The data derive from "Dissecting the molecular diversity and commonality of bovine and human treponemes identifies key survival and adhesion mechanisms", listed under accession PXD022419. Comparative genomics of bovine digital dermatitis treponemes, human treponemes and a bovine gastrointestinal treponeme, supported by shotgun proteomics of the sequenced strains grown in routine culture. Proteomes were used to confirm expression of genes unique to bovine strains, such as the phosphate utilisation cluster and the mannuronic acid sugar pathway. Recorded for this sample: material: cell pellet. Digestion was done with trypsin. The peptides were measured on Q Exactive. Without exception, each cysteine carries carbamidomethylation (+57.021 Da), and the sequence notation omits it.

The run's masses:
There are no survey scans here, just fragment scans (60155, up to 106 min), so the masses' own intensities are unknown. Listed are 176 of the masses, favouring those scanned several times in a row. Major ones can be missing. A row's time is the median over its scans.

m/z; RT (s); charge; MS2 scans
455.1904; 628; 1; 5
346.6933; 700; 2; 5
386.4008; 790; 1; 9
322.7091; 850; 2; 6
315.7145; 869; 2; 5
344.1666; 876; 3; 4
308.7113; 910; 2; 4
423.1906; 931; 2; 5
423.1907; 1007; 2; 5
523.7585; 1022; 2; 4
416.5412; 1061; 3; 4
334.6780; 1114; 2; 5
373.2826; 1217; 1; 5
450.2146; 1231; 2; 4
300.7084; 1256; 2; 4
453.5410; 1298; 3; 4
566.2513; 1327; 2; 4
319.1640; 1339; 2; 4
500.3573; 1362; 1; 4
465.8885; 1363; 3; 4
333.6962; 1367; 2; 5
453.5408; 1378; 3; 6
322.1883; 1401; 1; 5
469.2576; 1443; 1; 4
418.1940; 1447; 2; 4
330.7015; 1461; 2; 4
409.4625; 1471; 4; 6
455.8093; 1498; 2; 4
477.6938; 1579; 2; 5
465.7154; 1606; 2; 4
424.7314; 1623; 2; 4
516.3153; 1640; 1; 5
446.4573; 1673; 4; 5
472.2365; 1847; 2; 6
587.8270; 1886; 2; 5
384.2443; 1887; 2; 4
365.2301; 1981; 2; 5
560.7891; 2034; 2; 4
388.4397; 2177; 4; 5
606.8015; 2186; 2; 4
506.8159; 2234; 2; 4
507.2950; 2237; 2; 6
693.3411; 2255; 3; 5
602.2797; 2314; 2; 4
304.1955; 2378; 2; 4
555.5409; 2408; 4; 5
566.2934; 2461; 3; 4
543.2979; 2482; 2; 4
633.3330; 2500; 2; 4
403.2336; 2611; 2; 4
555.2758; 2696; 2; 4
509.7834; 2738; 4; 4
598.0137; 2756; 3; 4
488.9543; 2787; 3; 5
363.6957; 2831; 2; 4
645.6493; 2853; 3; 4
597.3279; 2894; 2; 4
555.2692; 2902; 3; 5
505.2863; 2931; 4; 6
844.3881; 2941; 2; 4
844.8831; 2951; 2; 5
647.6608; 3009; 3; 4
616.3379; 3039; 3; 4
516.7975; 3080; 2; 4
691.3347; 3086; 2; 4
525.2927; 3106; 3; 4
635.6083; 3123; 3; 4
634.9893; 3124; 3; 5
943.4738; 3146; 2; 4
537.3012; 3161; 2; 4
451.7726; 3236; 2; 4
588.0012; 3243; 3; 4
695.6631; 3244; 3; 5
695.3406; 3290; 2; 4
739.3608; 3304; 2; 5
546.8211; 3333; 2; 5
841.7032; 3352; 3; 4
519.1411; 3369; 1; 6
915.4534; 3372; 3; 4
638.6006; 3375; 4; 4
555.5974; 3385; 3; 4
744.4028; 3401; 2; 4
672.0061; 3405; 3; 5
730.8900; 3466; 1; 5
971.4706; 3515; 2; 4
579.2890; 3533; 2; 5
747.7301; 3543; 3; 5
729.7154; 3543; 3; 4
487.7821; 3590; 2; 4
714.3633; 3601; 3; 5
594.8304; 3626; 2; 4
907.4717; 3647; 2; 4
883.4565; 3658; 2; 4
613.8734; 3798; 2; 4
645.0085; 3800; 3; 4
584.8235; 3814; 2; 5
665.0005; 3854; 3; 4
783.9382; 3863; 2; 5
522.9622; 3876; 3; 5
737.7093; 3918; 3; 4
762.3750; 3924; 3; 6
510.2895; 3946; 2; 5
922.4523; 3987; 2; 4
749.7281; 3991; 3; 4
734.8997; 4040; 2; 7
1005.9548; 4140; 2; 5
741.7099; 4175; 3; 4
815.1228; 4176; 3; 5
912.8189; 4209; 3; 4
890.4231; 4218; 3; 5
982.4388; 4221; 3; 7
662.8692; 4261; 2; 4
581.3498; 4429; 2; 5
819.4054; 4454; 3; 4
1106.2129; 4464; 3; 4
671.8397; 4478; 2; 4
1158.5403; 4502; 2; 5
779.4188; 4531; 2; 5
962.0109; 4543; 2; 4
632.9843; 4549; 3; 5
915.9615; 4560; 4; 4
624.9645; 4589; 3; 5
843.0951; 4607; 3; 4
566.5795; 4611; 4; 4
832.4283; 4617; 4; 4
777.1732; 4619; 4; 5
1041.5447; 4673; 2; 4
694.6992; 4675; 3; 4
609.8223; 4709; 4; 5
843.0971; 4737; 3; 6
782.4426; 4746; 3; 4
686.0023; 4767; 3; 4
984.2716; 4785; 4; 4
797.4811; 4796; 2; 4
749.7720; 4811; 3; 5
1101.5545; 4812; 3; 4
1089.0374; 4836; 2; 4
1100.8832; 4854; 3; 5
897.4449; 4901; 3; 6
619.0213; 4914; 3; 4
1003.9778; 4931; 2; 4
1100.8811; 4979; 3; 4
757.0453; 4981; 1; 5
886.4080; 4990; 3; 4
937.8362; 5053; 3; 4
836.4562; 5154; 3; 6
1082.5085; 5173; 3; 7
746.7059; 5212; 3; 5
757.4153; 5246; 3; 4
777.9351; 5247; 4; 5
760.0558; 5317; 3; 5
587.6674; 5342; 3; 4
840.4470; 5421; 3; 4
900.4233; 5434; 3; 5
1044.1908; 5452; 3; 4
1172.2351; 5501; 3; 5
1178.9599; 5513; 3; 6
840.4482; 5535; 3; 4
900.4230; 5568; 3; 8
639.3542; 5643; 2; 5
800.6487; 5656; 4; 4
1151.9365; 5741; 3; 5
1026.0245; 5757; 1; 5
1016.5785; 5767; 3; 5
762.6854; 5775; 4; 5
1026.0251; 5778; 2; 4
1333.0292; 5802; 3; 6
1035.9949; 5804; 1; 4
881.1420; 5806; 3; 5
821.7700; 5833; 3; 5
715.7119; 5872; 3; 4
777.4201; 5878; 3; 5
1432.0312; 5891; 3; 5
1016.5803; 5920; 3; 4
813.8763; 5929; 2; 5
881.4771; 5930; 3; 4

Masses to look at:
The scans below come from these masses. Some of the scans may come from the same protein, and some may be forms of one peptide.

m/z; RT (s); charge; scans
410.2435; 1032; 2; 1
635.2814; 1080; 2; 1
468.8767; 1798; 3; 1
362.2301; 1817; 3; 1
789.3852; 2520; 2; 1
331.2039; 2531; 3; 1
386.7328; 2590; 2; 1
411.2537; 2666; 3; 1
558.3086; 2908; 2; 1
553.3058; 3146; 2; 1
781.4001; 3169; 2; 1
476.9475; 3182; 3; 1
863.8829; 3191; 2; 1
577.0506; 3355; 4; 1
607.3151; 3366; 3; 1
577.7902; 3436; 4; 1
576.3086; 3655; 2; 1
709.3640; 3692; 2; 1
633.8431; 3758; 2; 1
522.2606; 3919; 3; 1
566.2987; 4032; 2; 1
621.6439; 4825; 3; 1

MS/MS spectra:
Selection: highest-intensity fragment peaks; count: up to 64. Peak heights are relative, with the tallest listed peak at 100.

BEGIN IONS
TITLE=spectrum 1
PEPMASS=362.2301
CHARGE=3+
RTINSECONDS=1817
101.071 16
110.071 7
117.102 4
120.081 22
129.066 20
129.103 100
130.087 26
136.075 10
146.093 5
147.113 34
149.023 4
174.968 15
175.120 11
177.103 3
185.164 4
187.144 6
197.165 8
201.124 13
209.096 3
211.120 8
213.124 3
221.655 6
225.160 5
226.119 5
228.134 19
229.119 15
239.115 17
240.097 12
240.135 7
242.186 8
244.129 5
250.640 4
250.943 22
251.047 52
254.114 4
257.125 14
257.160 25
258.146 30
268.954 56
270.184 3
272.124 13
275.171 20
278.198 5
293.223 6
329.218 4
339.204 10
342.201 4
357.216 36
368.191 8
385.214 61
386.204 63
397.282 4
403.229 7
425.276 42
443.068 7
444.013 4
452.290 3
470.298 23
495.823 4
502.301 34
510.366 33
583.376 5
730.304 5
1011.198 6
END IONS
Ions assigned:
- 147.11: y1 +K
- 275.17: y2 +Q
- 403.23: y3 +Q
- 502.30: y4 +V
- 242.19: b2 +LK
- 357.22: b3 +D
- 470.30: b4 +L
- 583.38: b5 +L
- 129.10: y1-H2O
- 130.09: y1-NH3
- 257.16: y2-H2O
- 258.15: y2-NH3
- 386.20: y3-NH3
- 225.16: b2-NH3
- 339.20: b3-H2O
- 452.29: b4-H2O
- 329.22: a3
- 342.20: int(DLL)
- 101.07: immonium Q
Likeliest peptide: LKDLLVQQK
Posterior probability: 99%
Other possibilities: nothing close

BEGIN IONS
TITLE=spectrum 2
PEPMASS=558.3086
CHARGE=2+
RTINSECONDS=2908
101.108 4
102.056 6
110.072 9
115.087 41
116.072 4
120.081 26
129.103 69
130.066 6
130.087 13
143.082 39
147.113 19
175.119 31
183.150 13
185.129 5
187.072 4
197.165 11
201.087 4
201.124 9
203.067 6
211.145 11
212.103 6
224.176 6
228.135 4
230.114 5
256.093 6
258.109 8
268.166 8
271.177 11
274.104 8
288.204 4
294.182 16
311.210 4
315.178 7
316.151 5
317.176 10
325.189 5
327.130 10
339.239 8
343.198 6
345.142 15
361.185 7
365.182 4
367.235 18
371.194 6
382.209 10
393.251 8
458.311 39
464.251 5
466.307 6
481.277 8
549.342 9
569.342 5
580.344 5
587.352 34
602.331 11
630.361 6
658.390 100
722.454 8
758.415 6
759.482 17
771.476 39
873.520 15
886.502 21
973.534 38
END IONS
Ions assigned:
- 175.12: y1 +R
- 288.20: y2 +I
- 458.31: y4 +GL
- 587.35: y5 +E
- 294.18: y5(2+)
- 658.39: y6 +A
- 771.48: y7 +I
- 886.50: y8 +D
- 973.53: y9 +S
- 143.08: b2 +AA
- 230.11: b3 +S
- 345.14: b4 +D
- 271.18: y2-NH3
- 569.34: y5-H2O
- 212.10: b3-H2O
- 327.13: b4-H2O
- 115.09: a2
- 185.13: int(IA)
- 187.07: int(EG)
- 201.09: int(AE)
- 203.07: int(SD)
- 256.09: int(ASD-H2O)
- 258.11: int(AEG)
- 274.10: int(ASD)
- 316.15: int(SDI)
- 371.19: int(IAEG)
- 102.06: immonium E
Likeliest peptide: AASDIAEGLIR
Posterior probability: 99%
Other possibilities: nothing close
Probable second peptide in the scan: KINPLGVVFK (2+), giving y1 147.11, y3 393.25, y5 549.34, b7 722.45, y7 759.48, y8 873.52

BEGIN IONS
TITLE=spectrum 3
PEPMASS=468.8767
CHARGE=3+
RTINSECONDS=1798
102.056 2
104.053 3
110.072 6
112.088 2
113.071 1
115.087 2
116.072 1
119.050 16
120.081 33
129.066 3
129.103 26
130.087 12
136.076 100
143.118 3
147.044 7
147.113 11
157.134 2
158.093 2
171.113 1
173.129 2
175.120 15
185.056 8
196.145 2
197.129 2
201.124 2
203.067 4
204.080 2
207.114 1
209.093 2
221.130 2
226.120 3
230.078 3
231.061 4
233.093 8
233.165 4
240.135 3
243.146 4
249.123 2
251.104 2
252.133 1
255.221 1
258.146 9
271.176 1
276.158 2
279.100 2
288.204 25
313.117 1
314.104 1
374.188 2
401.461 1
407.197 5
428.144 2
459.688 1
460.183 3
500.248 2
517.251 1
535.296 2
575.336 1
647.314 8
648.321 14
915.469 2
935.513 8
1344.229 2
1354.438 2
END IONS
Ions assigned:
- 147.11: y1 +K
- 276.16: y2 +E
- 407.20: y3 +M
- 535.30: y4 +K
- 279.10: b2 +YD
- 129.10: y1-H2O
- 130.09: y1-NH3
- 258.15: y2-H2O
- 251.10: a2
- 203.07: int(DD-CO)
- 221.13: int(TF-CO)
- 230.08: int(DN)
- 231.06: int(DD)
- 243.15: int(NK)
- 249.12: int(TF)
- 374.19: int(NKM)
- 102.06: immonium E
- 104.05: immonium M
- 120.08: immonium F
- 136.08: immonium Y
Likeliest peptide: YDDNTFNKMEK
Posterior probability: 99%
Other possibilities: nothing close

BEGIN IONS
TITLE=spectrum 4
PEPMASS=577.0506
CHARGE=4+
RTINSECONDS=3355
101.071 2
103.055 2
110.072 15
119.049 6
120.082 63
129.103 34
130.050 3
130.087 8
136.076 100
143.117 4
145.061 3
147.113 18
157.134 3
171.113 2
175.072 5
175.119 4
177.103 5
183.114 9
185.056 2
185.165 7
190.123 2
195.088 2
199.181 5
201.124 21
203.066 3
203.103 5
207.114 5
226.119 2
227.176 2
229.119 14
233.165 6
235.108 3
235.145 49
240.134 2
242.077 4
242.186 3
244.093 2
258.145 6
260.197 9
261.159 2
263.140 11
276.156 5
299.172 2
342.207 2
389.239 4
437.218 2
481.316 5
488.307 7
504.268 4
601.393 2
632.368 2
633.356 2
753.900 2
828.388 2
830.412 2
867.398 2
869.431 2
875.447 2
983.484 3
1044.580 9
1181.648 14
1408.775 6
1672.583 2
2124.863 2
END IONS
Ions assigned:
- 147.11: y1 +K
- 276.16: y2 +E
- 389.24: y3 +I
- 504.27: y4 +D
- 632.37: y5 +K
- 1044.58: y9
- 1181.65: y10 +H
- 1408.78: y13 +AGV
- 263.14: b2 +YV
- 129.10: y1-H2O
- 130.09: y1-NH3
- 258.15: y2-H2O
- 753.90: y14-NH3(2+)
- 235.15: a2
- 143.12: int(GI-CO)
- 145.06: int(SG)
- 171.11: int(GI)
- 175.07: int(DS-CO)
- 185.06: int(DS-H2O)
- 195.09: int(HG)
- 201.12: int(LD-CO)
- 203.07: int(DS)
- 229.12: int(LD)
- 242.19: int(IK)
- 244.09: int(DAG)
- 437.22: int(HGIE)
- 110.07: immonium H
- 120.08: immonium F
- 136.08: immonium Y
Likeliest peptide: YVLDSGFDAGVHGIEIKDIEK
Posterior probability: 90%
Other possibilities: nothing close

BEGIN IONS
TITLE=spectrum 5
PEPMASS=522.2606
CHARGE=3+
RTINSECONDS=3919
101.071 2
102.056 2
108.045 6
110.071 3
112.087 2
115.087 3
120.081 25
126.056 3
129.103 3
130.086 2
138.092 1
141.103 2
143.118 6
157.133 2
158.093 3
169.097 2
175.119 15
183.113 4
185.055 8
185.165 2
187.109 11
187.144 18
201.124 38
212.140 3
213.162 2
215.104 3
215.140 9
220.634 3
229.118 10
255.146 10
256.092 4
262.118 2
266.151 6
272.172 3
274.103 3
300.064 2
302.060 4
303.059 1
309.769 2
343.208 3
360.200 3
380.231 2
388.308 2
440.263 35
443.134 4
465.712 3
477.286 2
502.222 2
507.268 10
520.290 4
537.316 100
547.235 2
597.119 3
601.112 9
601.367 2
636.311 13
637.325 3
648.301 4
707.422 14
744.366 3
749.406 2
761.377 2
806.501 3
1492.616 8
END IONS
Ions assigned:
- 175.12: y1 +R
- 360.20: y3 +AN
- 507.27: y4 +F
- 636.31: y5 +E
- 749.41: y6 +I
- 229.12: b2 +DI
- 502.22: b5 +DSA
- 158.09: y1-NH3
- 201.12: a2
- 256.09: int(DSA-H2O)
- 274.10: int(DSA)
- 102.06: immonium E
- 112.09: immonium R-NH3
- 120.08: immonium F
Likeliest peptide: DIDSALNSIEFANR
Posterior probability: 99%
Other possibilities: nothing close
Probable second peptide in the scan: TLGNFDLVGIPPAPR (3+), giving b2 215.14, y2 272.17, y3 343.21, y4 440.26, y5 537.32, b6 648.30, y7 707.42

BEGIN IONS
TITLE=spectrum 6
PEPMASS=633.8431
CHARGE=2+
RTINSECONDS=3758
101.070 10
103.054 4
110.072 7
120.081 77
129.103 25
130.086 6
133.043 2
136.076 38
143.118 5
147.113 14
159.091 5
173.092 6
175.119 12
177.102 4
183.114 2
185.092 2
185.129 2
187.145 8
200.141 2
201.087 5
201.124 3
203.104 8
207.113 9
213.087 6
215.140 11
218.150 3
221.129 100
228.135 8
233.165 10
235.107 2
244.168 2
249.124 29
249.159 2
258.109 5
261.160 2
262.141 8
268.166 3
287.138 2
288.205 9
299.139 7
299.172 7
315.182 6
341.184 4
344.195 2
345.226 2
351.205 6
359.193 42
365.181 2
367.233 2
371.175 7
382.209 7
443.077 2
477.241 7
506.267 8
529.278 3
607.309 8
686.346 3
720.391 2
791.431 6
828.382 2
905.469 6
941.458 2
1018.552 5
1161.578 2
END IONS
Ions assigned:
- 147.11: y1 +K
- 262.14: y2 +D
- 359.19: y3 +P
- 506.27: y4 +F
- 607.31: y5 +T
- 720.39: y6 +L
- 791.43: y7 +A
- 905.47: y8 +N
- 1018.55: y9 +L
- 249.12: b2 +TF
- 129.10: y1-H2O
- 130.09: y1-NH3
- 341.18: y3-H2O
- 344.20: b3-H2O
- 529.28: b5-H2O
- 221.13: a2
- 185.09: int(PD-CO)
- 185.13: int(AL)
- 187.15: int(LT-CO)
- 200.14: int(LN-CO)
- 213.09: int(PD)
- 215.14: int(LT)
- 228.14: int(LN)
- 233.17: int(FL-CO)
- 261.16: int(FL)
- 299.17: int(LNA)
- 120.08: immonium F
Likeliest peptide: TFLNALTFPDK
Posterior probability: 99%
Other possibilities: nothing close

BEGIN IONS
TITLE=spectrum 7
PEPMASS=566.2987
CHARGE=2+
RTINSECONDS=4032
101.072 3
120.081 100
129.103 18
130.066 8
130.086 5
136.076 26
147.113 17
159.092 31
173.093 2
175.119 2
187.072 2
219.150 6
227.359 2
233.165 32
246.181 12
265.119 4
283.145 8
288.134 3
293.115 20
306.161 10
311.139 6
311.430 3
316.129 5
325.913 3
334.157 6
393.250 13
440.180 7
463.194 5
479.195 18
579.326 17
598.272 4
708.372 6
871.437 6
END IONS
Ions assigned:
- 147.11: y1 +K
- 246.18: y2 +V
- 393.25: y3 +F
- 579.33: y4 +W
- 708.37: y5 +E
- 871.44: y6 +Y
- 129.10: y1-H2O
- 130.09: y1-NH3
- 233.17: a2
- 265.12: int(YE-CO)
- 283.15: int(FY-CO)
- 288.13: int(EW-CO)
- 293.12: int(YE)
- 306.16: int(WF-CO)
- 311.14: int(FY)
- 316.13: int(EW)
- 334.16: int(WF)
- 440.18: int(FYE)
- 479.20: int(YEW)
- 120.08: immonium F
- 136.08: immonium Y
- 159.09: immonium W
Likeliest peptide: IFYEWFVK
Posterior probability: 99%
Other possibilities: nothing close

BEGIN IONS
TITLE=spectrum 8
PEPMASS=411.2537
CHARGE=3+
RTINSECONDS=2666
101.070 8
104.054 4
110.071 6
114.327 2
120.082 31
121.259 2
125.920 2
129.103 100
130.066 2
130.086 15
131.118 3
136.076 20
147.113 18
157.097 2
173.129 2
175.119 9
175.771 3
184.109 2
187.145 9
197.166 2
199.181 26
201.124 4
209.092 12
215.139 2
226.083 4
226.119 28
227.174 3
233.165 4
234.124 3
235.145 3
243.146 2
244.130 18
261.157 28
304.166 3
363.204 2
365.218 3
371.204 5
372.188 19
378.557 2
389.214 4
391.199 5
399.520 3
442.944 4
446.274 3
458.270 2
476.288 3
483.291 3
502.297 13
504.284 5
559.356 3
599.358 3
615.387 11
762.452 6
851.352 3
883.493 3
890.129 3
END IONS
Ions assigned:
- 147.11: y1 +K
- 261.16: y2 +N
- 389.21: y3 +Q
- 502.30: y4 +L
- 615.39: y5 +L
- 762.45: y6 +F
- 227.17: b2 +LI
- 129.10: y1-H2O
- 130.09: y1-NH3
- 243.15: y2-H2O
- 244.13: y2-NH3
- 371.20: y3-H2O
- 372.19: y3-NH3
- 599.36: b5-H2O
- 199.18: a2
- 391.20: int(DKF)
- 504.28: int(IDKF)
- 101.07: immonium Q
- 120.08: immonium F
Likeliest peptide: LIDKFLLQNK
Posterior probability: 99%
Other possibilities: nothing close

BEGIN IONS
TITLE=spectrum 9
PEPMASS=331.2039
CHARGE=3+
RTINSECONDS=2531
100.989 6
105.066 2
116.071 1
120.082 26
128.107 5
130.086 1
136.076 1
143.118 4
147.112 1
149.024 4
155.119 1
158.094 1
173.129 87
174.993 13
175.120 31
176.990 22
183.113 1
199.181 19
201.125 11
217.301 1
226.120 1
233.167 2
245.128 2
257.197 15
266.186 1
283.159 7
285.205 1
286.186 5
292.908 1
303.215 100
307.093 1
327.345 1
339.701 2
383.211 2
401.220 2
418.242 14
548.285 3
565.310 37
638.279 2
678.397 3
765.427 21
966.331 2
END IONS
Ions assigned:
- 175.12: y1 +R
- 303.22: y2 +K
- 418.24: y3 +D
- 565.31: y4 +F
- 283.16: y4(2+)
- 678.40: y5 +I
- 339.70: y5(2+)
- 765.43: y6 +S
- 158.09: y1-NH3
- 285.21: y2-H2O
- 286.19: y2-NH3
- 401.22: y3-NH3
- 548.29: y4-NH3
- 199.18: a2
- 173.13: int(IS-CO)
- 183.11: int(IS-H2O)
- 201.13: int(IS)
- 120.08: immonium F
Likeliest peptide: LISIFDKR
Posterior probability: 99%
Other possibilities: nothing close

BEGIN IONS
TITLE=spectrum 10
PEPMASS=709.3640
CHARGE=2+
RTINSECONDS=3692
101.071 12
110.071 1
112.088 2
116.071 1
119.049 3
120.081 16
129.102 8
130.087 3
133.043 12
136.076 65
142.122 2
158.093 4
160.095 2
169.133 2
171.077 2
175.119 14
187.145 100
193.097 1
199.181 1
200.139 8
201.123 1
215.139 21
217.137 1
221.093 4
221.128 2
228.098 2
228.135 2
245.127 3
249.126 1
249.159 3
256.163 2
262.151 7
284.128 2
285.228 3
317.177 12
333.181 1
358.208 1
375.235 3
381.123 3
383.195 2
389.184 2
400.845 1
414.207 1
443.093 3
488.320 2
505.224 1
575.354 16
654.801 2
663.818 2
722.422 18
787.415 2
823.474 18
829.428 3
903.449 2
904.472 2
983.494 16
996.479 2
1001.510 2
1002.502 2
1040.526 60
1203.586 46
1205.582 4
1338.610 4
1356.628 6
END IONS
Ions assigned:
- 175.12: y1 +R
- 262.15: y2 +S
- 375.24: y3 +L
- 488.32: y4 +L
- 575.35: y5 +S
- 722.42: y6 +F
- 823.47: y7 +T
- 983.49: y8 +C
- 1040.53: y9 +G
- 1203.59: y10 +Y
- 215.14: b2 +TL
- 158.09: y1-NH3
- 245.13: y2-NH3
- 358.21: y3-NH3
- 187.15: a2
- 193.10: int(YG-CO)
- 201.12: int(SL)
- 221.09: int(YG)
- 221.13: int(TF-CO)
- 249.13: int(TF)
- 381.12: int(YGC)
- 112.09: immonium R-NH3
- 120.08: immonium F
- 133.04: immonium C(cam)
- 136.08: immonium Y
Likeliest peptide: TLYGCTFSLLSR
Posterior probability: 99%
Other possibilities: nothing close

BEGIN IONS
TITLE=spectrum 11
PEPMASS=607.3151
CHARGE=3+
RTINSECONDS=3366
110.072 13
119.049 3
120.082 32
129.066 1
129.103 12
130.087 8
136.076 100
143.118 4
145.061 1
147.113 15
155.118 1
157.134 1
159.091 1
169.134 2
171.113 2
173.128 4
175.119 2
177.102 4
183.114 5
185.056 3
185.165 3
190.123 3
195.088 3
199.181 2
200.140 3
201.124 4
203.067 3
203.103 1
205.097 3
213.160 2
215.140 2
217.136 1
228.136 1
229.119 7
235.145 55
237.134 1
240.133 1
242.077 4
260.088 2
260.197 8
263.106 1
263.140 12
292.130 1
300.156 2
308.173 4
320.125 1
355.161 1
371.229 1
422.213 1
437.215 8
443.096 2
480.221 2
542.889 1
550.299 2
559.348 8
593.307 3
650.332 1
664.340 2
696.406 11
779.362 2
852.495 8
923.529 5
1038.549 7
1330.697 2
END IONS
Against scan 4, this peptide measures about 485.25 Da lighter. The peaks in common include that scan's b2 and y1. Shifted by that mass: scan 4's y10 to 696.41 (y6 here), y13 to 923.53 (y9 here).
Ions assigned:
- 147.11: y1 +K
- 260.20: y2 +I
- 559.35: y5 +GIE
- 696.41: y6 +H
- 852.50: y8 +GV
- 923.53: y9 +A
- 1038.55: y10 +D
- 263.14: b2 +YV
- 129.10: y1-H2O
- 130.09: y1-NH3
- 371.23: y3-H2O
- 235.15: a2
- 129.07: int(AG)
- 143.12: int(GI-CO)
- 145.06: int(SG)
- 171.11: int(GI)
- 177.10: int(GF-CO)
- 185.06: int(DS-H2O)
- 185.17: int(VL-CO)
- 195.09: int(HG)
- 201.12: int(LD-CO)
- 203.07: int(DS)
- 205.10: int(GF)
- 213.16: int(VL)
- 228.14: int(AGV)
- 229.12: int(LD)
- 237.13: int(VH)
- 242.08: int(DSG-H2O)
- 260.09: int(DSG)
- 292.13: int(SGF)
- 300.16: int(GIE)
- 308.17: int(HGI)
- 320.13: int(GFD)
- 437.22: int(HGIE)
- 110.07: immonium H
- 120.08: immonium F
- 136.08: immonium Y
Likeliest peptide: YVLDSGFDAGVHGIEIK
Posterior probability: 99%
Other possibilities: nothing close

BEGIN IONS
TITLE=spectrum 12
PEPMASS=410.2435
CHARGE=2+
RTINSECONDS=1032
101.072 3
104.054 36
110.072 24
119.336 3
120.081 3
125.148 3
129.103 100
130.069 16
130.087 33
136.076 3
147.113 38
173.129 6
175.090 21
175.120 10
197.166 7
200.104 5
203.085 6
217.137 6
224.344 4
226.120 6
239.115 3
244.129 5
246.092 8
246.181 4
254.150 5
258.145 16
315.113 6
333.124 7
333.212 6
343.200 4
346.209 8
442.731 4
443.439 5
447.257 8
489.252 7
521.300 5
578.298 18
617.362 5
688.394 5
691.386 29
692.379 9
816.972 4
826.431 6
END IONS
Ions assigned:
- 147.11: y1 +K
- 246.18: y2 +V
- 333.21: y3 +S
- 447.26: y4 +N
- 578.30: y5 +M
- 691.39: y6 +L
- 129.10: y1-H2O
- 130.09: y1-NH3
- 315.11: int(MNS-H2O)
- 333.12: int(MNS)
- 104.05: immonium M
Likeliest peptide: KLMNSVK
Posterior probability: 99%
Other possibilities: nothing close

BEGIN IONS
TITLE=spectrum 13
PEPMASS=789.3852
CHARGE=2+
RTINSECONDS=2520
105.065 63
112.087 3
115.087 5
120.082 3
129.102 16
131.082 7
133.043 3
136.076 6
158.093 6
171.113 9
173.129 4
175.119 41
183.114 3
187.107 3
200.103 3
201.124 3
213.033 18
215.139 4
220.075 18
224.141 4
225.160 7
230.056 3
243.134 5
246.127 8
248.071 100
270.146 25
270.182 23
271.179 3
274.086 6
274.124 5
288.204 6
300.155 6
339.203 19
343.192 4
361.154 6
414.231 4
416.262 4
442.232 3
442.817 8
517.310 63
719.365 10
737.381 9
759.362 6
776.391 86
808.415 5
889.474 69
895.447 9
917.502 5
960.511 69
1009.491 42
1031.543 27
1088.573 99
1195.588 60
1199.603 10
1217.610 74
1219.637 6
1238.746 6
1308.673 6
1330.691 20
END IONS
Ions assigned:
- 175.12: y1 +R
- 288.20: y2 +L
- 416.26: y3 +Q
- 517.31: y4 +T
- 719.37: y6 +SD
- 776.39: y7 +G
- 889.47: y8 +L
- 960.51: y9 +A
- 1031.54: y10 +A
- 1088.57: y11 +G
- 1217.61: y12 +E
- 1330.69: y13 +I
- 248.07: b2 +SC
- 361.15: b3 +I
- 158.09: y1-NH3
- 271.18: y2-NH3
- 759.36: y7-NH3
- 1199.60: y12-H2O
- 230.06: b2-H2O
- 220.08: a2
- 200.10: int(GAA)
- 215.14: int(IE-CO)
- 243.13: int(IE)
- 246.13: int(CI-CO)
- 274.12: int(CI)
- 300.16: int(IEG)
- 112.09: immonium R-NH3
- 133.04: immonium C(cam)
Likeliest peptide: SCIEGAALGSDTQLR
Posterior probability: 99%
Other possibilities: nothing close
Probable second peptide in the scan: IGVISVNSATSSTVSR (2+), giving b2 171.11, b3 270.18, y7 737.38, y8 808.42, y9 895.45, y10 1009.49, y12 1195.59, y13 1308.67

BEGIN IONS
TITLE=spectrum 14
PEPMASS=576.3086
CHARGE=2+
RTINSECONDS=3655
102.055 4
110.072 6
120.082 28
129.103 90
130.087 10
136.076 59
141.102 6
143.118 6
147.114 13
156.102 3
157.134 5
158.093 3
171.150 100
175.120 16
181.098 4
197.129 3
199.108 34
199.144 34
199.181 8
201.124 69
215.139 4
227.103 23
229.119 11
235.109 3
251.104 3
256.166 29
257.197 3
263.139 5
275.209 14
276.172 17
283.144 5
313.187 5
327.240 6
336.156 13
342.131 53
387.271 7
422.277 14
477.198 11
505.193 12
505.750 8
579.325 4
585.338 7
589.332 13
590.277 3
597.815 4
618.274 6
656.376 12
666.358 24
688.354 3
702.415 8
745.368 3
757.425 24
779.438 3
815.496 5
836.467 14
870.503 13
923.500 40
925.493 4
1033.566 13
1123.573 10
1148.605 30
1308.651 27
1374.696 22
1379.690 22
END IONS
Ions assigned:
- 175.12: y1 +R
- 579.33: y5
- 666.36: y6 +S
- 779.44: y7 +L
- 836.47: y8 +G
- 923.50: y9 +S
- 229.12: b2 +DI
- 158.09: y1-NH3
- 201.12: a2
- 120.08: immonium F
Likeliest peptide: DISGLSSFGIR
Posterior probability: 99%
Other possibilities: nothing close
Probable second peptide in the scan: VVGVPEDYLTAYFKK (3+), giving y1 147.11, b2 199.14, b3 256.17, y2 275.21, y3 422.28, y4 585.34, y5 656.38, y6 757.43, y9 1148.61, y11 1374.70

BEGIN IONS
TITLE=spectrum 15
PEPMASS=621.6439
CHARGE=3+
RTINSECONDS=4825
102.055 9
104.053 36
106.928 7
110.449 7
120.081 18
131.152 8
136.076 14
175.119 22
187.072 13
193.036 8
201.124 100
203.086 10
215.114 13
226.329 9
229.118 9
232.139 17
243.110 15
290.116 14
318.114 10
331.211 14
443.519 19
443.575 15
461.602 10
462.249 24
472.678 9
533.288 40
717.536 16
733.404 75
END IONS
Ions assigned:
- 175.12: y1 +R
- 232.14: y2 +G
- 331.21: y3 +V
- 462.25: y4 +M
- 533.29: y5 +A
- 733.40: y7 +IS
- 229.12: b2 +DI
- 215.11: y2-NH3
- 201.12: a2
- 187.07: int(GE)
- 203.09: int(AM)
- 243.11: int(NQ)
- 290.12: int(SAM)
- 318.11: int(MGE)
- 102.06: immonium E
- 104.05: immonium M
Likeliest peptide: DINQTQMGELISAMVGR
Posterior probability: 90%
Other possibilities: nothing close

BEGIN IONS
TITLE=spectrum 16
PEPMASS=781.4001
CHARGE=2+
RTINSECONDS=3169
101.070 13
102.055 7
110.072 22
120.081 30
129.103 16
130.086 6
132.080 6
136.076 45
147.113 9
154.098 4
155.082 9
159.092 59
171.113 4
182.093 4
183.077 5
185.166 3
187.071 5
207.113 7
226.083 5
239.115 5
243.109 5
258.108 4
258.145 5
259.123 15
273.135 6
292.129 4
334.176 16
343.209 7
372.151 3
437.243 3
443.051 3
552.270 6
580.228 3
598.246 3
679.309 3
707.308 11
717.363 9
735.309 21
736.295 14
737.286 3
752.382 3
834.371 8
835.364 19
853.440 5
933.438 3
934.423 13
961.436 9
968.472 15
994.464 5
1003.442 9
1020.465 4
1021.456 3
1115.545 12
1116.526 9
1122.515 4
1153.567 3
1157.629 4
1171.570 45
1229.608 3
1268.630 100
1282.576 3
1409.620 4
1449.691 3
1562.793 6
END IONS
Ions assigned:
- 147.11: y1 +K
- 853.44: y7
- 968.47: y8 +D
- 1115.55: y9 +F
- 171.11: b2 +IG
- 334.18: b3 +Y
- 129.10: y1-H2O
- 130.09: y1-NH3
- 102.06: immonium E
- 120.08: immonium F
- 136.08: immonium Y
Likeliest peptide: IGYLFDTSEFNKK
Posterior probability: 99%
Other possibilities: nothing close

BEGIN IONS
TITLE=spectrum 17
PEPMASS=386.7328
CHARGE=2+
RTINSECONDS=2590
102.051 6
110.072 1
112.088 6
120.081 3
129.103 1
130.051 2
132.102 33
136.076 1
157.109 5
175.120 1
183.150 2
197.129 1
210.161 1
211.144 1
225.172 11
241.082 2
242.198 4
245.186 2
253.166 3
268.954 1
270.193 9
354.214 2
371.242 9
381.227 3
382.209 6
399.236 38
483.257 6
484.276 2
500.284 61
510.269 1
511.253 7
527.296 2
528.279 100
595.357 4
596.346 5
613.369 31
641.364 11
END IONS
Ions assigned:
- 132.10: y1 +I
- 245.19: y2 +L
- 528.28: b5
- 641.36: b6 +L
- 510.27: b5-H2O
- 511.25: b5-NH3
- 500.28: a5
- 613.37: a6
Likeliest peptide: QALNTLI
Posterior probability: 60%
Other possibilities: nothing close

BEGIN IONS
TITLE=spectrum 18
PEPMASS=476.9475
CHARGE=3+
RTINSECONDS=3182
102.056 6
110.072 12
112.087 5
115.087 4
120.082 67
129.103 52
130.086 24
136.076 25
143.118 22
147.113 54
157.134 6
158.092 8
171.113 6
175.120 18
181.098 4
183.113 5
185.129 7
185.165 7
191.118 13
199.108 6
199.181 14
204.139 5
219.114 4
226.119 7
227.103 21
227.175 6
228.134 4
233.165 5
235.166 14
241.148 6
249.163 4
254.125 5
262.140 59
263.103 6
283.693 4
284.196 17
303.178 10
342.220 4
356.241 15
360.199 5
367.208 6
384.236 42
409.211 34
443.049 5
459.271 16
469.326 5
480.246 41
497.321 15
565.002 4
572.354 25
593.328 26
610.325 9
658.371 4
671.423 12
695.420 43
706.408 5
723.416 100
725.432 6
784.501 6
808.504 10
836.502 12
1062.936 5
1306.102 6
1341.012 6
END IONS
Ions assigned:
- 147.11: y1 +K
- 262.14: y2 +D
- 409.21: y3 +F
- 480.25: y4 +A
- 593.33: y5 +I
- 706.41: y6 +I
- 658.37: y11(2+)
- 228.13: b2 +LN
- 384.24: b3 +R
- 497.32: b4 +I
- 249.16: b4(2+)
- 723.42: b6 +PE
- 836.50: b7 +I
- 129.10: y1-H2O
- 130.09: y1-NH3
- 367.21: b3-NH3
- 356.24: a3
- 469.33: a4
- 695.42: a6
- 808.50: a7
- 157.13: int(IA-CO)
- 185.13: int(IA)
- 191.12: int(AF-CO)
- 199.11: int(PE-CO)
- 199.18: int(II-CO)
- 219.11: int(AF)
- 227.10: int(PE)
- 227.18: int(II)
- 263.10: int(FD)
- 102.06: immonium E
- 112.09: immonium R-NH3
- 120.08: immonium F
Likeliest peptide: LNRIPEIIAFDK
Posterior probability: 99%
Other possibilities: nothing close

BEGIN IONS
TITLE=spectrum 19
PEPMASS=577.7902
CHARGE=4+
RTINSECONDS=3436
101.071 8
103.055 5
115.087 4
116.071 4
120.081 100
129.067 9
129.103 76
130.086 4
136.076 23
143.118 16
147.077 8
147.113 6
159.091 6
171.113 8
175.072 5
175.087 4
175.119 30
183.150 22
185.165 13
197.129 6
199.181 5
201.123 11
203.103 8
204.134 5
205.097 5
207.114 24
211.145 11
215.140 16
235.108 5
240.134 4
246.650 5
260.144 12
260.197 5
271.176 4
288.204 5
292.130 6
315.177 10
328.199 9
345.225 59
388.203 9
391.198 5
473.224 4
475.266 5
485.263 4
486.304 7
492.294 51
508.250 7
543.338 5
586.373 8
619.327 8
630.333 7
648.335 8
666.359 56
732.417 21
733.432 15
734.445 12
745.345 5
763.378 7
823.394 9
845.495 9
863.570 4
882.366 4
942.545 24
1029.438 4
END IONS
Ions assigned:
- 175.12: y1 +R
- 288.20: y2 +I
- 345.23: y3 +G
- 492.29: y4 +F
- 246.65: y4(2+)
- 666.36: y6 +SS
- 260.14: b2 +MK
- 388.20: b3 +Q
- 882.37: b7
- 1029.44: b8 +F
- 271.18: y2-NH3
- 328.20: y3-NH3
- 475.27: y4-NH3
- 143.12: int(GL-CO)
- 147.08: int(SS-CO)
- 171.11: int(GL)
- 175.07: int(SS)
- 201.12: int(IS)
- 205.10: int(FG)
- 207.11: int(SF-CO)
- 235.11: int(SF)
- 292.13: int(SFG)
- 391.20: int(DFK)
- 101.07: immonium Q
- 120.08: immonium F
- 136.08: immonium Y
Likeliest peptide: MKQEYSDFKDISGLSSFGIR
Posterior probability: 90%
Other possibilities: nothing close

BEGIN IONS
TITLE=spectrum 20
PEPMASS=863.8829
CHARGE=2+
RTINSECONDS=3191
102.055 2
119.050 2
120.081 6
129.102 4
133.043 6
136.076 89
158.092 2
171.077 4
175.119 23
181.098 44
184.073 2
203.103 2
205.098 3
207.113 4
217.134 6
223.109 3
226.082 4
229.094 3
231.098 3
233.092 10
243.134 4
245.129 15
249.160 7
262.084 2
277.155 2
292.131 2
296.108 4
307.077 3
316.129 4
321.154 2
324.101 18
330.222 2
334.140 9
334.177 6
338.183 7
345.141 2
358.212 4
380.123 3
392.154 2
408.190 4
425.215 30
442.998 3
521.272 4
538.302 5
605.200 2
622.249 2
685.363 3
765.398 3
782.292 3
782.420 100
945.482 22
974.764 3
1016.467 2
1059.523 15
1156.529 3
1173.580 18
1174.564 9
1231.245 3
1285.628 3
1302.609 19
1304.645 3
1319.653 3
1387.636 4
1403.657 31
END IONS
Ions assigned:
- 175.12: y1 +R
- 338.18: y2 +Y
- 425.22: y3 +S
- 538.30: y4 +I
- 685.36: y5 +F
- 782.42: y6 +P
- 945.48: y7 +Y
- 1059.52: y8 +N
- 1173.58: y9 +N
- 1302.61: y10 +E
- 1403.66: y11 +T
- 324.10: b2 +YC
- 158.09: y1-NH3
- 321.15: y2-NH3
- 408.19: y3-NH3
- 521.27: y4-NH3
- 765.40: y6-NH3
- 1156.53: y9-NH3
- 296.11: a2
- 203.10: int(TE-CO)
- 217.13: int(PF-CO)
- 229.09: int(NN)
- 231.10: int(TE)
- 245.13: int(PF)
- 262.08: int(CT)
- 345.14: int(TEN)
- 358.21: int(PFI)
- 392.15: int(NNY)
- 102.06: immonium E
- 120.08: immonium F
- 133.04: immonium C(cam)
- 136.08: immonium Y
Likeliest peptide: YCTENNYPFISYR
Posterior probability: 99%
Other possibilities: nothing close

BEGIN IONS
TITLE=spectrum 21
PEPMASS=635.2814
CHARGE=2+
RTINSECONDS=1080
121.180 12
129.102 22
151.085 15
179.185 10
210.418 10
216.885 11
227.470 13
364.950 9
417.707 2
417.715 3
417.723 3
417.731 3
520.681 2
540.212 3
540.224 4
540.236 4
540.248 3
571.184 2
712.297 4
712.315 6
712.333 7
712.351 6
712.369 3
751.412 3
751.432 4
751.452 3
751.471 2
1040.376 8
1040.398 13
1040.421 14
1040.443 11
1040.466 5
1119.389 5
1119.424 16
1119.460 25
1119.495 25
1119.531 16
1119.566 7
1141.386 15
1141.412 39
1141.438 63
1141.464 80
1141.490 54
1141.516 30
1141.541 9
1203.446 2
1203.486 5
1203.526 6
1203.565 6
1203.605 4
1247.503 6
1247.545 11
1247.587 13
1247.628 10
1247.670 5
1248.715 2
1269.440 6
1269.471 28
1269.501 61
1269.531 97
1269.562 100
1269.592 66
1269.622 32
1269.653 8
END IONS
Ions assigned:
- 1141.46: y8
- 129.10: y1-H2O
Likeliest peptide: KYYHPCNCK
Posterior probability: 60%
Other possibilities: nothing close

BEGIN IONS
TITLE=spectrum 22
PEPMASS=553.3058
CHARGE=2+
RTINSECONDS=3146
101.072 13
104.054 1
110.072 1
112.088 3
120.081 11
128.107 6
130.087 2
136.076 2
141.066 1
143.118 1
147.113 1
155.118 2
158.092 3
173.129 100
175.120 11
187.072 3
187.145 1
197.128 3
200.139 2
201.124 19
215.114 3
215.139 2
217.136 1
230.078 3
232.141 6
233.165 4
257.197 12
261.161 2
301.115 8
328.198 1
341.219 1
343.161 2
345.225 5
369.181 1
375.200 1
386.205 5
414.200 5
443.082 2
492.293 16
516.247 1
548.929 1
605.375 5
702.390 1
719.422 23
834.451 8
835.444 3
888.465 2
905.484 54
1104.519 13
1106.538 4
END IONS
Ions assigned:
- 175.12: y1 +R
- 232.14: y2 +G
- 345.23: y3 +L
- 492.29: y4 +F
- 605.38: y5 +L
- 719.42: y6 +N
- 834.45: y7 +D
- 905.48: y8 +A
- 201.12: b2 +TV
- 158.09: y1-NH3
- 215.11: y2-NH3
- 328.20: y3-NH3
- 702.39: y6-NH3
- 888.47: y8-NH3
- 369.18: b4-H2O
- 173.13: a2
- 187.07: int(AD)
- 230.08: int(DN)
- 233.17: int(LF-CO)
- 261.16: int(LF)
- 301.12: int(ADN)
- 343.16: int(DNL)
- 414.20: int(ADNL)
- 112.09: immonium R-NH3
- 120.08: immonium F
Likeliest peptide: TVADNLFLGR
Posterior probability: 99%
Other possibilities: nothing close

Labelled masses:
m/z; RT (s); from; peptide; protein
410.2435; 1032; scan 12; KLMNSVK; megL
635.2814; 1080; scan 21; KYYHPCNCK (uncertain); Peptidase M16 (A0A0B7GR12), if the peptide is right
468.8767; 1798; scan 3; YDDNTFNKMEK; Polysaccharide deacetylase (A0A0B7GW43)
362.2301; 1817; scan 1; LKDLLVQQK; Peptidase M16 (A0A0B7GR12)
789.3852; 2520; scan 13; SCIEGAALGSDTQLR; Peptidase M16 (A0A0B7GR12)
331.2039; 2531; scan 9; LISIFDKR; Polysaccharide deacetylase (A0A0B7GW43)
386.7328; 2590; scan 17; QALNTLI (uncertain); megL, if the peptide is right
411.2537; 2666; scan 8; LIDKFLLQNK; Peptidase M16 (A0A0B7GR12)
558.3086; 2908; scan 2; AASDIAEGLIR; megL
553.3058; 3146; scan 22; TVADNLFLGR; mglA
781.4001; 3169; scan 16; IGYLFDTSEFNKK; Polysaccharide deacetylase (A0A0B7GW43)
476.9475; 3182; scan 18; LNRIPEIIAFDK; Polysaccharide deacetylase (A0A0B7GW43)
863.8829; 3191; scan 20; YCTENNYPFISYR; Polysaccharide deacetylase (A0A0B7GW43)
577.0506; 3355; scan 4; YVLDSGFDAGVHGIEIKDIEK; Polysaccharide deacetylase (A0A0B7GW43)
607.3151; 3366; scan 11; YVLDSGFDAGVHGIEIK; Polysaccharide deacetylase (A0A0B7GW43)
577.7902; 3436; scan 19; MKQEYSDFKDISGLSSFGIR; Polysaccharide deacetylase (A0A0B7GW43)
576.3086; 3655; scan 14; DISGLSSFGIR; Polysaccharide deacetylase (A0A0B7GW43)
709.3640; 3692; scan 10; TLYGCTFSLLSR; megL
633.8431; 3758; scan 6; TFLNALTFPDK; Peptidase M16 (A0A0B7GR12)
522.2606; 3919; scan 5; DIDSALNSIEFANR; Peptidase M16 (A0A0B7GR12)
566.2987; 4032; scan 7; IFYEWFVK; Polysaccharide deacetylase (A0A0B7GW43)
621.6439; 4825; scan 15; DINQTQMGELISAMVGR; mglA

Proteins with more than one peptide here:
- Scans 1, 5, 6, 8 and 13: 5 peptides of Peptidase M16 (FUT82_13050, A0A0B7GR12, Treponema phagedenis). These scans cover residues 92-102, 377-390, 444-453, 672-680 and 964-978 of its 996 residues. Scan 21 may belong here too.
- Scans 2, 10 and 12: 3 peptides of L-methionine gamma-lyase (megL, A0AAE6IUH0, Treponema phagedenis). These scans cover residues 112-123, 328-334 and 366-376 of its 399 residues. Scan 17 may belong here too.
- Scans 3, 4, 7, 9, 11, 14, 16, 18, 19 and 20: 10 peptides of Polysaccharide deacetylase (TPHV1_420004, A0A0B7GW43, Treponema phagedenis). These scans cover residues 49-68, 99-139, 145-168 and 239-259 of its 269 residues.
- Scans 15 and 22: 2 peptides of Ribose/galactose/methyl galactoside import ATP-binding protein (mglA, A0A0B7GQP1, Treponema phagedenis). These scans cover residues 96-105 and 224-240 of its 497 residues.